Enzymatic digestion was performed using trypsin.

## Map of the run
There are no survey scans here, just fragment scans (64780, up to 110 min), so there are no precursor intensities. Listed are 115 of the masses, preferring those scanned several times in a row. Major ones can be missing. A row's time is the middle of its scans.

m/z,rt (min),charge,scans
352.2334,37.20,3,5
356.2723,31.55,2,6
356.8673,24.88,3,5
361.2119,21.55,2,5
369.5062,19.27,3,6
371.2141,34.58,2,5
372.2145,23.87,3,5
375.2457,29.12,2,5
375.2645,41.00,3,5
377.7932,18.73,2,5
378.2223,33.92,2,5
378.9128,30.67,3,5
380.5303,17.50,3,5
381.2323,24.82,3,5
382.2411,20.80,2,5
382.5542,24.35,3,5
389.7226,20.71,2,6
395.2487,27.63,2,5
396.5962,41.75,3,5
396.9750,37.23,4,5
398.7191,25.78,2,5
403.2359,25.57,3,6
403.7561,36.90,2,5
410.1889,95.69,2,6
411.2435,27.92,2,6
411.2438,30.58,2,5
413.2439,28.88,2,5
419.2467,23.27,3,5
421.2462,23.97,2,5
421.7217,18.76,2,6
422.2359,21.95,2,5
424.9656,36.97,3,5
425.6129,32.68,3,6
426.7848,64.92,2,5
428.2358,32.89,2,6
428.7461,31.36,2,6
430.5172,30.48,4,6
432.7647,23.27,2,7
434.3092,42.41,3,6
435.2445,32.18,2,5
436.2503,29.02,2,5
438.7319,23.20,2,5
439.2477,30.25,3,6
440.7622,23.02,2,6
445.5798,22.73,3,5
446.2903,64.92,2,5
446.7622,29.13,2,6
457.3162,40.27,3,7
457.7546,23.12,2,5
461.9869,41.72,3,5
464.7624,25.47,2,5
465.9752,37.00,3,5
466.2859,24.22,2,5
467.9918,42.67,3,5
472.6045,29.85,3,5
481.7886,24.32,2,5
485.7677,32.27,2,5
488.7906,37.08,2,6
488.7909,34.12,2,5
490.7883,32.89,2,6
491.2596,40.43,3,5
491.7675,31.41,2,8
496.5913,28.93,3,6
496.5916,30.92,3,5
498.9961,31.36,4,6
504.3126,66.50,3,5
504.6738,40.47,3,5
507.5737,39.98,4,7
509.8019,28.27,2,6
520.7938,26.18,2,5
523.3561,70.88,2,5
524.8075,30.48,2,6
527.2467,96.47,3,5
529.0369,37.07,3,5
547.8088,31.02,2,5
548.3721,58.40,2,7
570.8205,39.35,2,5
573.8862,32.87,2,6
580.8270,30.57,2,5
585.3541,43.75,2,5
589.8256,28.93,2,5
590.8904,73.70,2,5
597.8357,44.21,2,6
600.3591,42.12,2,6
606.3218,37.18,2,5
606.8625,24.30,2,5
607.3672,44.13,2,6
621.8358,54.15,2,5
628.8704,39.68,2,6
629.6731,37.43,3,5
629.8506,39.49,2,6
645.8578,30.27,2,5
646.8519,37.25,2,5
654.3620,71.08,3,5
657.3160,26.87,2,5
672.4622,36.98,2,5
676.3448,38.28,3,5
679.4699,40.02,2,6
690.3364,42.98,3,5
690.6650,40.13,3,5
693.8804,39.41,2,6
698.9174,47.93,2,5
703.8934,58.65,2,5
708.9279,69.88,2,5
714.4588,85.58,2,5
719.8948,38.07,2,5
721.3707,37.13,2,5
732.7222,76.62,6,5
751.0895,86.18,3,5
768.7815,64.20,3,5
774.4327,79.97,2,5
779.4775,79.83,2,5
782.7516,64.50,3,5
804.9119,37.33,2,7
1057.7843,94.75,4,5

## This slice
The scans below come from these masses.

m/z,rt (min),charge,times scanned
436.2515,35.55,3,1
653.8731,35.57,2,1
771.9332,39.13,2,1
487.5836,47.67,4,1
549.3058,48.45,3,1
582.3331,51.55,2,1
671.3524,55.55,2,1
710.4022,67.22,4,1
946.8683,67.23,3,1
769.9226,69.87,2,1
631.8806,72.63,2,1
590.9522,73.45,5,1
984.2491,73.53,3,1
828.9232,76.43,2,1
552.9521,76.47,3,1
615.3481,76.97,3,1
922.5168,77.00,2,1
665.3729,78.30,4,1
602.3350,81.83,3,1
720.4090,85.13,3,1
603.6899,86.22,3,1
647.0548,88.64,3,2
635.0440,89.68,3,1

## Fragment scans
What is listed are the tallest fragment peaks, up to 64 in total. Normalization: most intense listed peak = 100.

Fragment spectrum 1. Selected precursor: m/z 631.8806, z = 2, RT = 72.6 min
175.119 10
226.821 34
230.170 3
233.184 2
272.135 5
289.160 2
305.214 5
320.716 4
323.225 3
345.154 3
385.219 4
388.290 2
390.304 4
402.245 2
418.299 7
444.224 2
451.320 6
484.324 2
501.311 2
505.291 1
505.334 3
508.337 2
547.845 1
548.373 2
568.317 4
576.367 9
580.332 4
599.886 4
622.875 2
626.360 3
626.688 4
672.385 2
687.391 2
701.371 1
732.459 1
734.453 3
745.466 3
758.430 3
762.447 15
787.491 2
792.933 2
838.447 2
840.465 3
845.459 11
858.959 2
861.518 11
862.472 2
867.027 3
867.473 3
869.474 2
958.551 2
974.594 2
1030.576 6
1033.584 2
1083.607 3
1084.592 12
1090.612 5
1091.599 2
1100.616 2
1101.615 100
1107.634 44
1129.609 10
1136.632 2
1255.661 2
Peaks accounted for:
175.12,y1
272.14,y2-NH3
289.16,y2
305.21,tag ion
345.15,int(SAW)
385.22,y3-NH3
390.30,a1
402.25,y3
418.30,b1
444.22,int(SAWV)
501.31,y4
505.33,b2
548.37,a3
576.37,b3
622.88,p-H2O^2
687.39,y5
734.45,a4
758.43,y6
762.45,b4
845.46,y7
861.52,b5
974.59,b6
Top hit: (tmtpro)-ISAWVINR, near certain

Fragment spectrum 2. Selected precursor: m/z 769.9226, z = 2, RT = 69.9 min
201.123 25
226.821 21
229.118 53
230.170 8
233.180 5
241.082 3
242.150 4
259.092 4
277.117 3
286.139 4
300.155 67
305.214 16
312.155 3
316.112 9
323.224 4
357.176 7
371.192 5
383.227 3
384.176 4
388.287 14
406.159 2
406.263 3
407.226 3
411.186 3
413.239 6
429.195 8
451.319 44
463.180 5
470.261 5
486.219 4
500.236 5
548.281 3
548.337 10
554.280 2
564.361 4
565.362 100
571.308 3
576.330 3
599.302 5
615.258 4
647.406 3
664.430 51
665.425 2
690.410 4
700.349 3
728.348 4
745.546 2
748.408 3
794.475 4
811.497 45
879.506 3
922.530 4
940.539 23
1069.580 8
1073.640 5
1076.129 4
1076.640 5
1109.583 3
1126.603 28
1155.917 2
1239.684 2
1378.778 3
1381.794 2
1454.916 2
Peaks accounted for:
201.12,a2
229.12,b2
241.08,int(EE-H2O)
242.15,int(ALG)
259.09,int(EE)
277.12,int(EF)
300.16,b3
305.21,tag ion
316.11,int(GEE)
371.19,int(ALGE)
406.16,int(EEF)
413.24,b4
429.20,int(LGEE)
451.32,y1
463.18,int(GEEF)
470.26,b5
548.34,y2-NH3
565.36,y2
571.31,a6
599.30,b6
647.41,y3-NH3
664.43,y3
700.35,a7
728.35,b7
794.48,y4-NH3
811.50,y4
922.53,y5-H2O
940.54,y5
1069.58,y6
1109.58,y7-NH3
1126.60,y7
1239.68,y8
Top hit: DIALGEEFVNK(tmtpro), near certain

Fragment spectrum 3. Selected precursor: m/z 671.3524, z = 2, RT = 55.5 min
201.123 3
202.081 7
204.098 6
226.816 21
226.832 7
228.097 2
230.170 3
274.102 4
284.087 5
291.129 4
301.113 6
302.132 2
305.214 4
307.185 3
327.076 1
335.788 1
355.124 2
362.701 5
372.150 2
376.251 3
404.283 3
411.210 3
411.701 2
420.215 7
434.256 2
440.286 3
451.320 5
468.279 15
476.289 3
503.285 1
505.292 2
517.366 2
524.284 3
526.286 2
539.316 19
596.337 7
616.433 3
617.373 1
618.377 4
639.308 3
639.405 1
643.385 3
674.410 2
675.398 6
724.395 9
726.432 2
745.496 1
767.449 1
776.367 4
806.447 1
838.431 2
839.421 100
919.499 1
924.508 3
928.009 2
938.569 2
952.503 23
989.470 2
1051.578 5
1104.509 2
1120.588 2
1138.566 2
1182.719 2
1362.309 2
Peaks accounted for:
202.08,int(SN)
204.10,y2
274.10,y3-NH3
291.13,y3
301.11,int(GQD)
305.21,tag ion
372.15,int(AGQD)
440.29,a1
468.28,b1
503.29,y5
539.32,b2
596.34,b3
724.40,b4
839.42,b5
924.51,a6
952.50,b6
1051.58,b7
1120.59,b8-H2O
Top hit: (tmtpro)-YAGQDIVSNA, near certain

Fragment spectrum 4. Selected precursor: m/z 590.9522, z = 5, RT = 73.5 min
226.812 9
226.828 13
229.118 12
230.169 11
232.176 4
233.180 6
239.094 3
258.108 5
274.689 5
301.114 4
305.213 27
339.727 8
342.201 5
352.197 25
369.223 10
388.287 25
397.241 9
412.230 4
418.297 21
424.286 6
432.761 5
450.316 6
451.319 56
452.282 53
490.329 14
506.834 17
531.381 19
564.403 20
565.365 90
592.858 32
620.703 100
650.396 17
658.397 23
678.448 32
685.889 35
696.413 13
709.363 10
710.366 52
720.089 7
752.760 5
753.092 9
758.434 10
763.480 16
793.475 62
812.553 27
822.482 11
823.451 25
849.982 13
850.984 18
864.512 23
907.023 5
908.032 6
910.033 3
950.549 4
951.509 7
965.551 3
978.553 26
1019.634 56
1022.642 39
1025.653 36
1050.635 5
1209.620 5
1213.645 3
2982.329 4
Peaks accounted for:
229.12,int(LD)
301.11,int(DAN)
305.21,tag ion
342.20,int(LLD)
424.29,a1
451.32,y1
452.28,b1
490.33,int(GK(tmtpro))
506.83,y3^2
565.37,b2
592.86,y5^2
620.70,y9^3
658.40,y10^3
678.45,b3
685.89,y7^2
696.41,y11^3
720.09,y12^3
758.43,y13^3
793.48,b4
864.51,b5
978.55,b6
Top hit: (tmtpro)-FLLDANLGK(tmtpro)GEGDK(tmtpro)EK(tmtpro), near certain
Probable second peptide in the scan: (tmtpro)-ILPALPPR, charge 2, m/z 590.89; its peaks: y3 369.22, b2 531.38, y6 650.40, y7 763.48, b5 812.55

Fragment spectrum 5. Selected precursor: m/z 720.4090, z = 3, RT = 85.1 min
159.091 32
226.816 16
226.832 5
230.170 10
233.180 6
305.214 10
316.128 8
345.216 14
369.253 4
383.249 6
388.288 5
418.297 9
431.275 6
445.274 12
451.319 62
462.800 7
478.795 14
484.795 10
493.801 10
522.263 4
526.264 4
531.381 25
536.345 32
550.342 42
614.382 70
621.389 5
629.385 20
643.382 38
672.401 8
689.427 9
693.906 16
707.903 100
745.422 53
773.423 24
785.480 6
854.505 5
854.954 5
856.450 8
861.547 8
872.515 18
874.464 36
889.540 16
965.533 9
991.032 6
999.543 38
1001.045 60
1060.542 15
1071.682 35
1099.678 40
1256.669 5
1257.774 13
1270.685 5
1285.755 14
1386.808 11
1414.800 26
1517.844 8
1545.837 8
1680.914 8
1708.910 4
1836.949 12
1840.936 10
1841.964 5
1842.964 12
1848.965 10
Peaks accounted for:
159.09,imm. W
305.21,tag ion
316.13,int(WE)
345.22,b3^2
418.30,b1
445.27,b5^2
451.32,y1
484.80,b6-H2O^2
493.80,b6^2
522.26,y5-NH3^2
526.26,int(PLWE)
550.34,b7^2
614.38,y2
643.38,b8^2
672.40,b3-NH3
689.43,b3
707.90,b9^2
745.42,y3
773.42,b10^2
785.48,b4-NH3
854.95,b11^2
856.45,y4-H2O
861.55,a5
872.52,b5-NH3
874.46,y4
889.54,b5
1060.54,y5
1071.68,a7
1099.68,b7
1270.69,y7
1285.76,b8
1386.81,a9
1414.80,b9
1517.84,a10
1545.84,b10
1680.91,a11
1708.91,b11
Top hit: (tmtpro)-LRDLSPLWEMYK(tmtpro), near certain

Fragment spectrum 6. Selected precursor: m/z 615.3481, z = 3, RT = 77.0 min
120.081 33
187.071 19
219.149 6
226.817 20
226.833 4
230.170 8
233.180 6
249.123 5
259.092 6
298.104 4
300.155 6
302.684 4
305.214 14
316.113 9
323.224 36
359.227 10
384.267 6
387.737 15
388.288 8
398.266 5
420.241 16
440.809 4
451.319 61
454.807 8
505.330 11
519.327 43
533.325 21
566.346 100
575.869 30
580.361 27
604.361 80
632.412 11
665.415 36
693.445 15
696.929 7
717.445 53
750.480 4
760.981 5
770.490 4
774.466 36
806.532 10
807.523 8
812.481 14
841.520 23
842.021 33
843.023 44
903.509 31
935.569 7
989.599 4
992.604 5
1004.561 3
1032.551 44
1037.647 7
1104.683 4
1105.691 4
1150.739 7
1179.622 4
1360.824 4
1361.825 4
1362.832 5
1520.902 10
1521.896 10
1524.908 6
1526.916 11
Peaks accounted for:
120.08,imm. F
187.07,int(GE)
259.09,int(EE)
298.10,int(GEE-H2O)
300.16,int(LGE)
305.21,tag ion
316.11,int(GEE)
420.24,b1
451.32,y1
505.33,a2
533.33,b2
566.35,y2
604.36,b3
665.42,y3
717.45,b4
774.47,b5
812.48,y4
903.51,b6
1004.56,a7
1032.55,b7
1179.62,b8
Top hit: (tmtpro)-DIALGEEFVN(deam)K(tmtpro), near certain

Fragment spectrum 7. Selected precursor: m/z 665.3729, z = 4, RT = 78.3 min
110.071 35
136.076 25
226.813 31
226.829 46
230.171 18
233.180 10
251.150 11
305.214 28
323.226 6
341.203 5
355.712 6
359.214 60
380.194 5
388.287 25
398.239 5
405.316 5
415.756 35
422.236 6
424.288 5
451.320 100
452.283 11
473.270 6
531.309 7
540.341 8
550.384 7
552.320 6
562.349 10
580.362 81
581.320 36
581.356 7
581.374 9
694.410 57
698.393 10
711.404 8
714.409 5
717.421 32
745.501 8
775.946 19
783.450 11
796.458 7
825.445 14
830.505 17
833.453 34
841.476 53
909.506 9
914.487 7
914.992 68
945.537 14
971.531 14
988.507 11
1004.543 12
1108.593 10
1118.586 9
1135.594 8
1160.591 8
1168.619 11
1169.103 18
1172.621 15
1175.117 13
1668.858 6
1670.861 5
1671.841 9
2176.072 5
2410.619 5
Peaks accounted for:
110.07,imm. H
136.08,imm. Y
251.15,int(LH)
305.21,tag ion
359.21,y3^2
380.19,int(LHE)
415.76,y4^2
424.29,a1
451.32,y1
452.28,b1
473.27,y5^2
552.32,y8^3
562.35,y2-H2O
580.36,y2
581.32,b2
694.41,b3
711.40,int(K(tmtpro)YD)
717.42,y3
775.95,b7^2
825.45,int(NK(tmtpro)YD)
830.51,y4
841.48,b4
909.51,y9^2
914.99,b9^2
945.54,y5
971.53,b10^2
1004.54,b5
1108.59,y6
1118.59,b6
Top hit: (tmtpro)-FELFYNK(tmtpro)YDLHEK(tmtpro), near certain

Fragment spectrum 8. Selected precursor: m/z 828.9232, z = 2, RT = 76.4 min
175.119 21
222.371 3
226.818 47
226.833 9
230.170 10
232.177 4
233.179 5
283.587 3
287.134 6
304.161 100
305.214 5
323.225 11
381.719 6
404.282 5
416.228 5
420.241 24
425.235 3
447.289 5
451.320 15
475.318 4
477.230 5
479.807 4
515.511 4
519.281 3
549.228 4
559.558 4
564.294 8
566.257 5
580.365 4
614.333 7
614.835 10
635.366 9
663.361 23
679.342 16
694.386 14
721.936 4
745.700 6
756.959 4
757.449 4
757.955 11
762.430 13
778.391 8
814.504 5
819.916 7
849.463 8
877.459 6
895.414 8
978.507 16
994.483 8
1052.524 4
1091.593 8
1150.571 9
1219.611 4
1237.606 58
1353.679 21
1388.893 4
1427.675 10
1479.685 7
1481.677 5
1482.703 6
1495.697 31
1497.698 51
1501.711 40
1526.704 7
Peaks accounted for:
175.12,y1
287.13,y2-NH3
304.16,y2
305.21,tag ion
420.24,b1
549.23,y4-NH3
564.29,b3
566.26,y4
635.37,a4
663.36,b4
679.34,y5
762.43,b5
819.92,p-H2O^2
849.46,b6
895.41,y7
978.51,b7
994.48,y8
1091.59,b8
1150.57,y10
1237.61,y11
1353.68,b10
Top hit: (tmtpro)-DSGVVSELFDER, near certain

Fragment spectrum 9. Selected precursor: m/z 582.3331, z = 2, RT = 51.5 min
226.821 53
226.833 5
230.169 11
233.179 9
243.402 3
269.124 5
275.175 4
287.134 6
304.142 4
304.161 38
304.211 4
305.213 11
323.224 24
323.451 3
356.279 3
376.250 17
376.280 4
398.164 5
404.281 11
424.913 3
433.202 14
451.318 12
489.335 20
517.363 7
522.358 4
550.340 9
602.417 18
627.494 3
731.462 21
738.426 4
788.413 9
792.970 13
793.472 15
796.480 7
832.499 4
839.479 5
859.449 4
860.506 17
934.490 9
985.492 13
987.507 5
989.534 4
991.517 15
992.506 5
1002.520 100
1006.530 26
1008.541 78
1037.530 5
Peaks accounted for:
287.13,y2-NH3
304.16,y2
305.21,tag ion
376.25,b1
433.20,y3
489.34,b2
602.42,b3
731.46,b4
788.41,y6
860.51,b5
989.53,b6
Top hit: (tmtpro)-ALLEEER, near certain

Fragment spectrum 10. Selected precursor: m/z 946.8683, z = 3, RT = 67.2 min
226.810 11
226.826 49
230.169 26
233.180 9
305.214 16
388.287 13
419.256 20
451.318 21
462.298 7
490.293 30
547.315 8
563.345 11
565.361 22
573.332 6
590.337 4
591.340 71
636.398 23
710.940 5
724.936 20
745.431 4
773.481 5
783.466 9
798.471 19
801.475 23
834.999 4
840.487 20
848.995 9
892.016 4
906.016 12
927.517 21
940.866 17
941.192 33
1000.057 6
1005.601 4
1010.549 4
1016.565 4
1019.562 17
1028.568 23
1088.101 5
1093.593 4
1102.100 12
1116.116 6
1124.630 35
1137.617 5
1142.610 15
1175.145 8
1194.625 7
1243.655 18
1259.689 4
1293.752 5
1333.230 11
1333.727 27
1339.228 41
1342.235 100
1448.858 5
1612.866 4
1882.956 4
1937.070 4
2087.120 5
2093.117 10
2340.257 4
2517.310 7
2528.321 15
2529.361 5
Peaks accounted for:
305.21,tag ion
419.26,b1
451.32,y1
462.30,a2
490.29,b2
563.35,a3
565.36,y2
573.33,b3-H2O
591.34,b3
636.40,y3
724.94,b8^2
773.48,a5
783.47,y4
798.47,b9^2
801.48,b5
840.49,y5
849.00,b10^2
906.02,b11^2
927.52,y6
940.87,p-H2O^3
941.19,p-NH3^3
1000.06,b13^2
1005.60,int(PITNK(tmtpro)F)
1010.55,y7-H2O
1016.57,b7
1019.56,y13^2
1028.57,y7
1093.59,b15-NH3^2
1102.10,b15^2
1116.12,y15-NH3^2
1124.63,y15^2
1137.62,b16^2
1142.61,y8
1175.15,y16^2
1243.66,y9
1448.86,b8
1937.07,y12
Top hit: (tmtpro)-NATPITNK(tmtpro)FTNTSGFANK(tmtpro), near certain

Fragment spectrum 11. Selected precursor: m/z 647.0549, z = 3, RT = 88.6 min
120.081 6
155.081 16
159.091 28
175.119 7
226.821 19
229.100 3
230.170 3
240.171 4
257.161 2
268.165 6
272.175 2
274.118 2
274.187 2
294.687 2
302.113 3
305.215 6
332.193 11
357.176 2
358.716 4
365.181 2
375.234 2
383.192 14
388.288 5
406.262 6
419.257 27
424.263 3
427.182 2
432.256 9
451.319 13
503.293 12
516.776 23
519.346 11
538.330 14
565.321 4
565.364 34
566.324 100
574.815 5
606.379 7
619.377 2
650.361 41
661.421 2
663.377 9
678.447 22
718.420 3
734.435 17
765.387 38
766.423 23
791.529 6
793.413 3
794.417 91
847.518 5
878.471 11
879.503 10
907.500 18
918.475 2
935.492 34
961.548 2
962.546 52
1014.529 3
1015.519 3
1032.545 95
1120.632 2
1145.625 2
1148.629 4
Peaks accounted for:
159.09,imm. W
305.22,tag ion
357.18,int(QLD)
406.26,b1
451.32,y1
519.35,b2
565.36,y2
606.38,b3
661.42,y3-NH3
678.45,y3
734.44,b4
791.53,y4
847.52,b5
962.55,b6
1120.63,a7
1148.63,b7
Top hit: (tmtpro)-TLSQLDWLINK(tmtpro), near certain

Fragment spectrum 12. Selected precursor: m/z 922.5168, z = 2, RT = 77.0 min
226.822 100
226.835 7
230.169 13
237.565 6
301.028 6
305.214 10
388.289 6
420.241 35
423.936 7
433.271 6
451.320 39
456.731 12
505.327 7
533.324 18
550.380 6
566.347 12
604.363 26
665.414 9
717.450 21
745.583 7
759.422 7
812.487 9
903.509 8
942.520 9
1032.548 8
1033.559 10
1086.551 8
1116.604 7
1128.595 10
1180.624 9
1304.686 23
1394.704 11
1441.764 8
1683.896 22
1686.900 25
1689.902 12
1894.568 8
The same neutral mass as scan 6, at another charge and at about the same time. The peaks in common include scan 6's b3, b4, b6, b7, y1, y2, y3 and y4.
Peaks accounted for:
305.21,tag ion
420.24,b1
451.32,y1
505.33,a2
533.32,b2
566.35,y2
604.36,b3
665.41,y3
717.45,b4
812.49,y4
903.51,b6
1032.55,b7
1033.56,b7 isotope
Top hit: (tmtpro)-DIALGEEFVN(deam)K(tmtpro), near certain

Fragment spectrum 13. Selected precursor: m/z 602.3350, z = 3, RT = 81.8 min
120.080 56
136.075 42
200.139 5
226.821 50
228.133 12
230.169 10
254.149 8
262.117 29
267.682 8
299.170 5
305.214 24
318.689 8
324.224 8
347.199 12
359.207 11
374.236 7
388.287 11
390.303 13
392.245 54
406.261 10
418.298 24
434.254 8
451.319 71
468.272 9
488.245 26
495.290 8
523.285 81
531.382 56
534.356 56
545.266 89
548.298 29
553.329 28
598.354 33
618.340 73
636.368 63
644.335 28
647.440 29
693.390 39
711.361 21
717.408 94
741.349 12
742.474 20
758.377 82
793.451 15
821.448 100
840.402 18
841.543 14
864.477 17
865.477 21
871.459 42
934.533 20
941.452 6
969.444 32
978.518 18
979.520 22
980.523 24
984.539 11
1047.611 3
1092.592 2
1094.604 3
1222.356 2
Peaks accounted for:
254.15,int(VGP)
299.17,int(IGQ)
305.21,tag ion
392.25,b1
488.25,y4
495.29,a2
523.29,b2
545.27,y5
636.37,b3
644.34,y6
693.39,b4
741.35,y7-NH3
758.38,y7
793.45,a5
821.45,b5
871.46,y8
934.53,b6
984.54,y9
1047.61,b7
Top hit: (tmtpro)-SMIGQLLNVGPSER, near certain
Probable second peptide in the scan: (tmtpro)-SPEVFNLIM(ox)K(tmtpro), charge 3, m/z 601.35; its peaks: y1 451.32, y2 598.35, b3 618.34, b4 717.41, b5 864.48, b6 978.52

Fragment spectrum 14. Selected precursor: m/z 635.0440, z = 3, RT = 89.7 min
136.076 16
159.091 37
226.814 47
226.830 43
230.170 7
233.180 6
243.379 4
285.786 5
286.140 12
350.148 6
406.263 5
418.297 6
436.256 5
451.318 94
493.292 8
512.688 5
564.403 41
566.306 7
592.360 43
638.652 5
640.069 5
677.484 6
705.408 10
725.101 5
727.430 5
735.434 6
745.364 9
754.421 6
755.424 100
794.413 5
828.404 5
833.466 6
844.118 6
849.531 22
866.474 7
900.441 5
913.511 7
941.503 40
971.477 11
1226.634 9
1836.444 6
Peaks accounted for:
136.08,imm. Y
159.09,imm. W
286.14,int(IGD)
350.15,int(YW)
406.26,b1
451.32,y1
493.29,b2
564.40,y2
592.36,b3
677.48,y3
727.43,a4
755.42,b4
849.53,y5
913.51,a5
941.50,b5
1226.63,b8
Top hit: (tmtpro)-TSVYWIGDLIK(tmtpro), near certain

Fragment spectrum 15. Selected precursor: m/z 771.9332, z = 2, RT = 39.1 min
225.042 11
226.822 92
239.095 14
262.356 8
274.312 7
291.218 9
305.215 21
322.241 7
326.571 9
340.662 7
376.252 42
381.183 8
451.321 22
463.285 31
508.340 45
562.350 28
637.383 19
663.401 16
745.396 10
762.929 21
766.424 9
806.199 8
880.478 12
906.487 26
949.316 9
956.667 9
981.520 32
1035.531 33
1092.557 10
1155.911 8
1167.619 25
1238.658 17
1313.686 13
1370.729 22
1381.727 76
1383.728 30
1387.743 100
Peaks accounted for:
305.22,tag ion
376.25,b1
451.32,y1
463.29,b2
508.34,y2
562.35,b3
637.38,y3
663.40,b4
762.93,p-H2O^2
766.42,y4
880.48,y5
906.49,b6
981.52,y6
1035.53,b7
1092.56,b8
1167.62,y8
Top hit: (tmtpro)-ASVTNEEGK(tmtpro), near certain

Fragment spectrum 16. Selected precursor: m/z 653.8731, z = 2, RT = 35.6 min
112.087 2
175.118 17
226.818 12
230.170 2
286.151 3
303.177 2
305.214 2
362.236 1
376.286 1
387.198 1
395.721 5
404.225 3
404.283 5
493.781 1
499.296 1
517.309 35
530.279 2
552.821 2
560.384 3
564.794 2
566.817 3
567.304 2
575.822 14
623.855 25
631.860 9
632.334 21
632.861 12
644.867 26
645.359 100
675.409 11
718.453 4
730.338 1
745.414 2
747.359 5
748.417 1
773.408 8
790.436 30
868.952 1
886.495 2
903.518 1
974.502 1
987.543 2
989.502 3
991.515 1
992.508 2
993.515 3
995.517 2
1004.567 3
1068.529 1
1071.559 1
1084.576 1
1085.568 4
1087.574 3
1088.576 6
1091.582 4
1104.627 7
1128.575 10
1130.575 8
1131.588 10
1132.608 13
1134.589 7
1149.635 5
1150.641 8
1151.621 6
Peaks accounted for:
112.09,imm. R-NH3
175.12,y1
286.15,y2-NH3
303.18,y2
305.21,tag ion
376.29,a1
387.20,y3-NH3
395.72,b4^2
404.23,y3
404.28,b1
493.78,b6-H2O^2
499.30,y4-H2O
517.31,y4
560.38,b2
566.82,b7^2
632.33,y5
644.87,p-H2O^2
645.36,p-NH3^2
675.41,b3
730.34,y6-NH3
747.36,y6
773.41,b4-NH3
790.44,b4
886.50,b5-NH3
903.52,b5
987.54,b6-NH3
1004.57,b6
Top hit: (tmtpro)-VRDDLTQR, near certain

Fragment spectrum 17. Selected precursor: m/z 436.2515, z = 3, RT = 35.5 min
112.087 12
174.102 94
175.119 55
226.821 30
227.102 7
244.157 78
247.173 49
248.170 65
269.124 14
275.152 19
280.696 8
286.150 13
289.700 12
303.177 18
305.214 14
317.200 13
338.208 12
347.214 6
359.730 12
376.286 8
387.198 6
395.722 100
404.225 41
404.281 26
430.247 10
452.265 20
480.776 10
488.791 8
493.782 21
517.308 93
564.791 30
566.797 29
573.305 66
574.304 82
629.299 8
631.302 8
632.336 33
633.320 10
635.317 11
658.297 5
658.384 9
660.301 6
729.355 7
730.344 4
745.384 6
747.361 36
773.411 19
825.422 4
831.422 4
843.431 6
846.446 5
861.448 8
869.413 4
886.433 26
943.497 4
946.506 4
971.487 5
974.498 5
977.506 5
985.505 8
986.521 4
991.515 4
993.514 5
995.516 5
Same neutral mass as scan 16, at another charge and at about the same time. The peaks in common include that scan's b1, b4^2, y1, y2, y3, y4, y5 and y6.
Peaks accounted for:
112.09,imm. R-NH3
175.12,y1
280.70,b2^2
286.15,y2-NH3
303.18,y2
305.21,tag ion
338.21,b3^2
376.29,a1
387.20,y3-NH3
395.72,b4^2
404.23,y3
404.28,b1
430.25,p-H2O^3
452.27,b5^2
493.78,b6-H2O^2
517.31,y4
632.34,y5
658.38,b3-NH3
729.36,y6-H2O
747.36,y6
773.41,b4-NH3
886.43,y7-NH3
Top hit: (tmtpro)-VRDDLTQR, near certain

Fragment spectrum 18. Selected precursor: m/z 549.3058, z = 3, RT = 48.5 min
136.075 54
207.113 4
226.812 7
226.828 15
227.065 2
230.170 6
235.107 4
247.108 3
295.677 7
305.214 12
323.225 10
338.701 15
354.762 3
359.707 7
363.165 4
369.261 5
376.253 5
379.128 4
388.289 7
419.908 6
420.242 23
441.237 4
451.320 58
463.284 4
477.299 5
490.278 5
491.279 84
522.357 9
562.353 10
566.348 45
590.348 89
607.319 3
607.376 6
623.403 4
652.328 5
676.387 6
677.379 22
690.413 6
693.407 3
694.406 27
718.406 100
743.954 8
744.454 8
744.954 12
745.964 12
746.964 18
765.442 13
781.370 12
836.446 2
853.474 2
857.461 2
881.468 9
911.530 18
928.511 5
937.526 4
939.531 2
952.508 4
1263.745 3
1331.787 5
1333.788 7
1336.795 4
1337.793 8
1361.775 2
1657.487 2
Peaks accounted for:
136.08,imm. Y
207.11,int(YA-CO)
235.11,int(YA)
305.21,tag ion
338.70,y3-H2O^2
363.17,int(QYA)
420.24,b1
451.32,y1
463.28,a2
491.28,b2
562.35,a3
566.35,y2
590.35,b3
677.38,y3-NH3
690.41,a4
694.41,y3
718.41,b4
765.44,y4
853.47,a5
881.47,b5
928.51,y5
952.51,b6
Top hit: (tmtpro)-DAVQYAQDK(tmtpro), near certain

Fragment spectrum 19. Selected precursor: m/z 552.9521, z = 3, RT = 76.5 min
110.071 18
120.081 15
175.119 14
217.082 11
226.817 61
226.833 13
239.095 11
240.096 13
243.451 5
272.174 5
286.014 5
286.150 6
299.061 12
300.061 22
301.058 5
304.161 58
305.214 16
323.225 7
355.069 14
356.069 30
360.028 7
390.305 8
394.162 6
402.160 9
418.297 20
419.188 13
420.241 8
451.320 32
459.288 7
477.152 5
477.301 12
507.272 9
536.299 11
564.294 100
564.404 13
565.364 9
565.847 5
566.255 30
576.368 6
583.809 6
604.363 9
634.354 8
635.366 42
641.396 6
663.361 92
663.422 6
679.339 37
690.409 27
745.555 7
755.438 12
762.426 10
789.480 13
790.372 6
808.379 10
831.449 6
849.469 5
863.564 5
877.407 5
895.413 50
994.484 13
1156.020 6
The same neutral mass as scan 8, in a different charge state and at about the same time. Shared peaks include that scan's b5, b6, y1, y2, y4, y5, y7 and y8.
Peaks accounted for:
120.08,imm. F
175.12,y1
217.08,int(SE)
286.15,y2-H2O
304.16,y2
305.21,tag ion
402.16,y3-NH3
419.19,y3
420.24,b1
507.27,b2
536.30,a3
564.29,b3
566.26,y4
635.37,a4
663.36,b4
679.34,y5
762.43,b5
790.37,y6-H2O
808.38,y6
831.45,b6-H2O
849.47,b6
877.41,y7-H2O
895.41,y7
994.48,y8
Top hit: (tmtpro)-DSGVVSELFDER, near certain

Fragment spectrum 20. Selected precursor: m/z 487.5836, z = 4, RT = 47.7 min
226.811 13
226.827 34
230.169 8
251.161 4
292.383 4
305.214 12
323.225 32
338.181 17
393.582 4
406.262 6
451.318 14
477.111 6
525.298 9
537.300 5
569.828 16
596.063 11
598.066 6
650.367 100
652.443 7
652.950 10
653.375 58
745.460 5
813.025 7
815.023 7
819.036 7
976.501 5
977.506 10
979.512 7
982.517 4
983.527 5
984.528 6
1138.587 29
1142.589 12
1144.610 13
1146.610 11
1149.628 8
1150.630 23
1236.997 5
Peaks accounted for: -
Top hit: unidentified

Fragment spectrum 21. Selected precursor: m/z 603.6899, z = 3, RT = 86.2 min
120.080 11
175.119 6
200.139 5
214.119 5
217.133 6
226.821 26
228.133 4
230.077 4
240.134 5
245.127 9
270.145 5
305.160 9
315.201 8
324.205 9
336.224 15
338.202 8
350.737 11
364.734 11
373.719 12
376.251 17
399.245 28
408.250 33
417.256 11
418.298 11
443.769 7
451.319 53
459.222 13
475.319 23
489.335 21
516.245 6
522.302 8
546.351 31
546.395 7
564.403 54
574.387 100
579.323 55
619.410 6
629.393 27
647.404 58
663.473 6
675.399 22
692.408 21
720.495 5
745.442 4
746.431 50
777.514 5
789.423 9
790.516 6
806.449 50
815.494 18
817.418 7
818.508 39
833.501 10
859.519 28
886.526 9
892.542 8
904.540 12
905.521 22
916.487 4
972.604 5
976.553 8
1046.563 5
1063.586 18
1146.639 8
Peaks accounted for:
120.08,imm. F
175.12,y1
305.16,y2-NH3
376.25,b1
489.34,b2
522.30,y4
546.35,b3
579.32,y5
619.41,a4
629.39,b4-H2O
647.40,b4
692.41,y6
789.42,y7-NH3
806.45,y7
815.49,b6-H2O
833.50,b6
886.53,b7-H2O
904.54,b7
905.52,y8
976.55,y9
1046.56,y10-NH3
1063.59,y10
Top hit: (tmtpro)-AIGTVSAVNIGSIFR, near certain
Probable second peptide in the scan: (tmtpro)-IGVPFVDGGVIK(tmtpro), charge 3, m/z 603.71; its peaks: y1 451.32, b2 475.32, y2 564.40, b3 574.39, y3 663.47, y4 720.50, y5 777.51, b5 818.51, y6 892.54, b9 1146.64

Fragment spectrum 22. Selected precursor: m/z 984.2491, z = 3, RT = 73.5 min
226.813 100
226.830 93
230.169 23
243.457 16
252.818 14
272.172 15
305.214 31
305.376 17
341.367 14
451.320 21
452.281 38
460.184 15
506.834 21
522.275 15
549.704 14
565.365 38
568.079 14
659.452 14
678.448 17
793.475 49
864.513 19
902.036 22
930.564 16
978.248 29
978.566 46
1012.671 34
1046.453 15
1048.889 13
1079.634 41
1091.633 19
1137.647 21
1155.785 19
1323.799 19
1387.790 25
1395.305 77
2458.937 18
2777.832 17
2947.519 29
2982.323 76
Same neutral mass as scan 4, in a different charge state and at about the same time. The peaks in common include that scan's b1, b2, b3, b4, b5, y1 and y3^2.
Peaks accounted for:
305.21,tag ion
451.32,y1
452.28,b1
506.83,y3^2
565.37,b2
678.45,b3
793.48,b4
864.51,b5
902.04,y8^2
978.25,p-H2O^3
1012.67,y3
1079.63,y12^2
1091.63,b7
Top hit: (tmtpro)-FLLDANLGK(tmtpro)GEGDK(tmtpro)EK(tmtpro), near certain

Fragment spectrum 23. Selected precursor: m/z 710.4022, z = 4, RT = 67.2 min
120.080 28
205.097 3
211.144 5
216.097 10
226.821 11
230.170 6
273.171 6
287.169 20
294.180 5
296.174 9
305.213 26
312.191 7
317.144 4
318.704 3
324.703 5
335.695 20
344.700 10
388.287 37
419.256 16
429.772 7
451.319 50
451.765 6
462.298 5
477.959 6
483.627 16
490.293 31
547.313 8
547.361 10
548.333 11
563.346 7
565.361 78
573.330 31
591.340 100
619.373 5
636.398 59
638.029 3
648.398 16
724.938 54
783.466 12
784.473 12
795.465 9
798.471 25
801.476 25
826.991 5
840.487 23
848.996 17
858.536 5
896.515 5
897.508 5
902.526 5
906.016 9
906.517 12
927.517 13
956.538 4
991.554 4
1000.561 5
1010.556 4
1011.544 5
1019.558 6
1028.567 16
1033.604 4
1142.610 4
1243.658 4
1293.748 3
The same neutral mass as scan 10, at another charge and at about the same time. Recurring here: that scan's y3, y4, y5, y6, y7, y8, y9 and y13^2.
Peaks accounted for:
120.08,imm. F
205.10,int(GF)
211.14,int(PI)
216.10,int(TN)
294.18,int(TPI-H2O)
305.21,tag ion
312.19,int(TPI)
317.14,int(TNT)
318.70,y3^2
419.26,b1
451.32,y1
462.30,a2
490.29,b2
548.33,y2-NH3
563.35,a3
565.36,y2
573.33,b3-H2O
591.34,b3
619.37,y3-NH3
636.40,y3
648.40,int(TNK(tmtpro))
724.94,b8^2
783.47,y4
795.47,int(TNK(tmtpro)F)
798.47,b9^2
801.48,b5
840.49,y5
849.00,b10^2
858.54,int(PITNK(tmtpro))
897.51,b11-NH3^2
902.53,b6
906.02,b11^2
906.52,b11^2 isotope
927.52,y6
956.54,b12^2
1010.56,y7-H2O
1011.54,y7-NH3
1019.56,y13^2
1028.57,y7
1142.61,y8
1243.66,y9
Top hit: (tmtpro)-NATPITNK(tmtpro)FTNTSGFANK(tmtpro), near certain

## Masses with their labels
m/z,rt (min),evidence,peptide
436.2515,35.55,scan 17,(tmtpro)-VRDDLTQR
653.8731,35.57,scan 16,(tmtpro)-VRDDLTQR
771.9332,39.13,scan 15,(tmtpro)-ASVTNEEGK(tmtpro)
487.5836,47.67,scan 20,no label
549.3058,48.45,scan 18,(tmtpro)-DAVQYAQDK(tmtpro)
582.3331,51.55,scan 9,(tmtpro)-ALLEEER
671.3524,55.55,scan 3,(tmtpro)-YAGQDIVSNA
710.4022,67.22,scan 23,(tmtpro)-NATPITNK(tmtpro)FTNTSGFANK(tmtpro)
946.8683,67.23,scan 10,(tmtpro)-NATPITNK(tmtpro)FTNTSGFANK(tmtpro)
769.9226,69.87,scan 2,DIALGEEFVNK(tmtpro)
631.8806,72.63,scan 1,(tmtpro)-ISAWVINR
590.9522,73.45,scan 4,(tmtpro)-FLLDANLGK(tmtpro)GEGDK(tmtpro)EK(tmtpro)
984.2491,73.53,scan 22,(tmtpro)-FLLDANLGK(tmtpro)GEGDK(tmtpro)EK(tmtpro)
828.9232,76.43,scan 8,(tmtpro)-DSGVVSELFDER
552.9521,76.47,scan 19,(tmtpro)-DSGVVSELFDER
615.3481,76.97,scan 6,(tmtpro)-DIALGEEFVN(deam)K(tmtpro)
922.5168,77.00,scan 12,(tmtpro)-DIALGEEFVN(deam)K(tmtpro)
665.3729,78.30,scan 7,(tmtpro)-FELFYNK(tmtpro)YDLHEK(tmtpro)
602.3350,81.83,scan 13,(tmtpro)-SMIGQLLNVGPSER
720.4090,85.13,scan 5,(tmtpro)-LRDLSPLWEMYK(tmtpro)
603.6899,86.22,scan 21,(tmtpro)-AIGTVSAVNIGSIFR
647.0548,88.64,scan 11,(tmtpro)-TLSQLDWLINK(tmtpro)
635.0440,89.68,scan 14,(tmtpro)-TSVYWIGDLIK(tmtpro)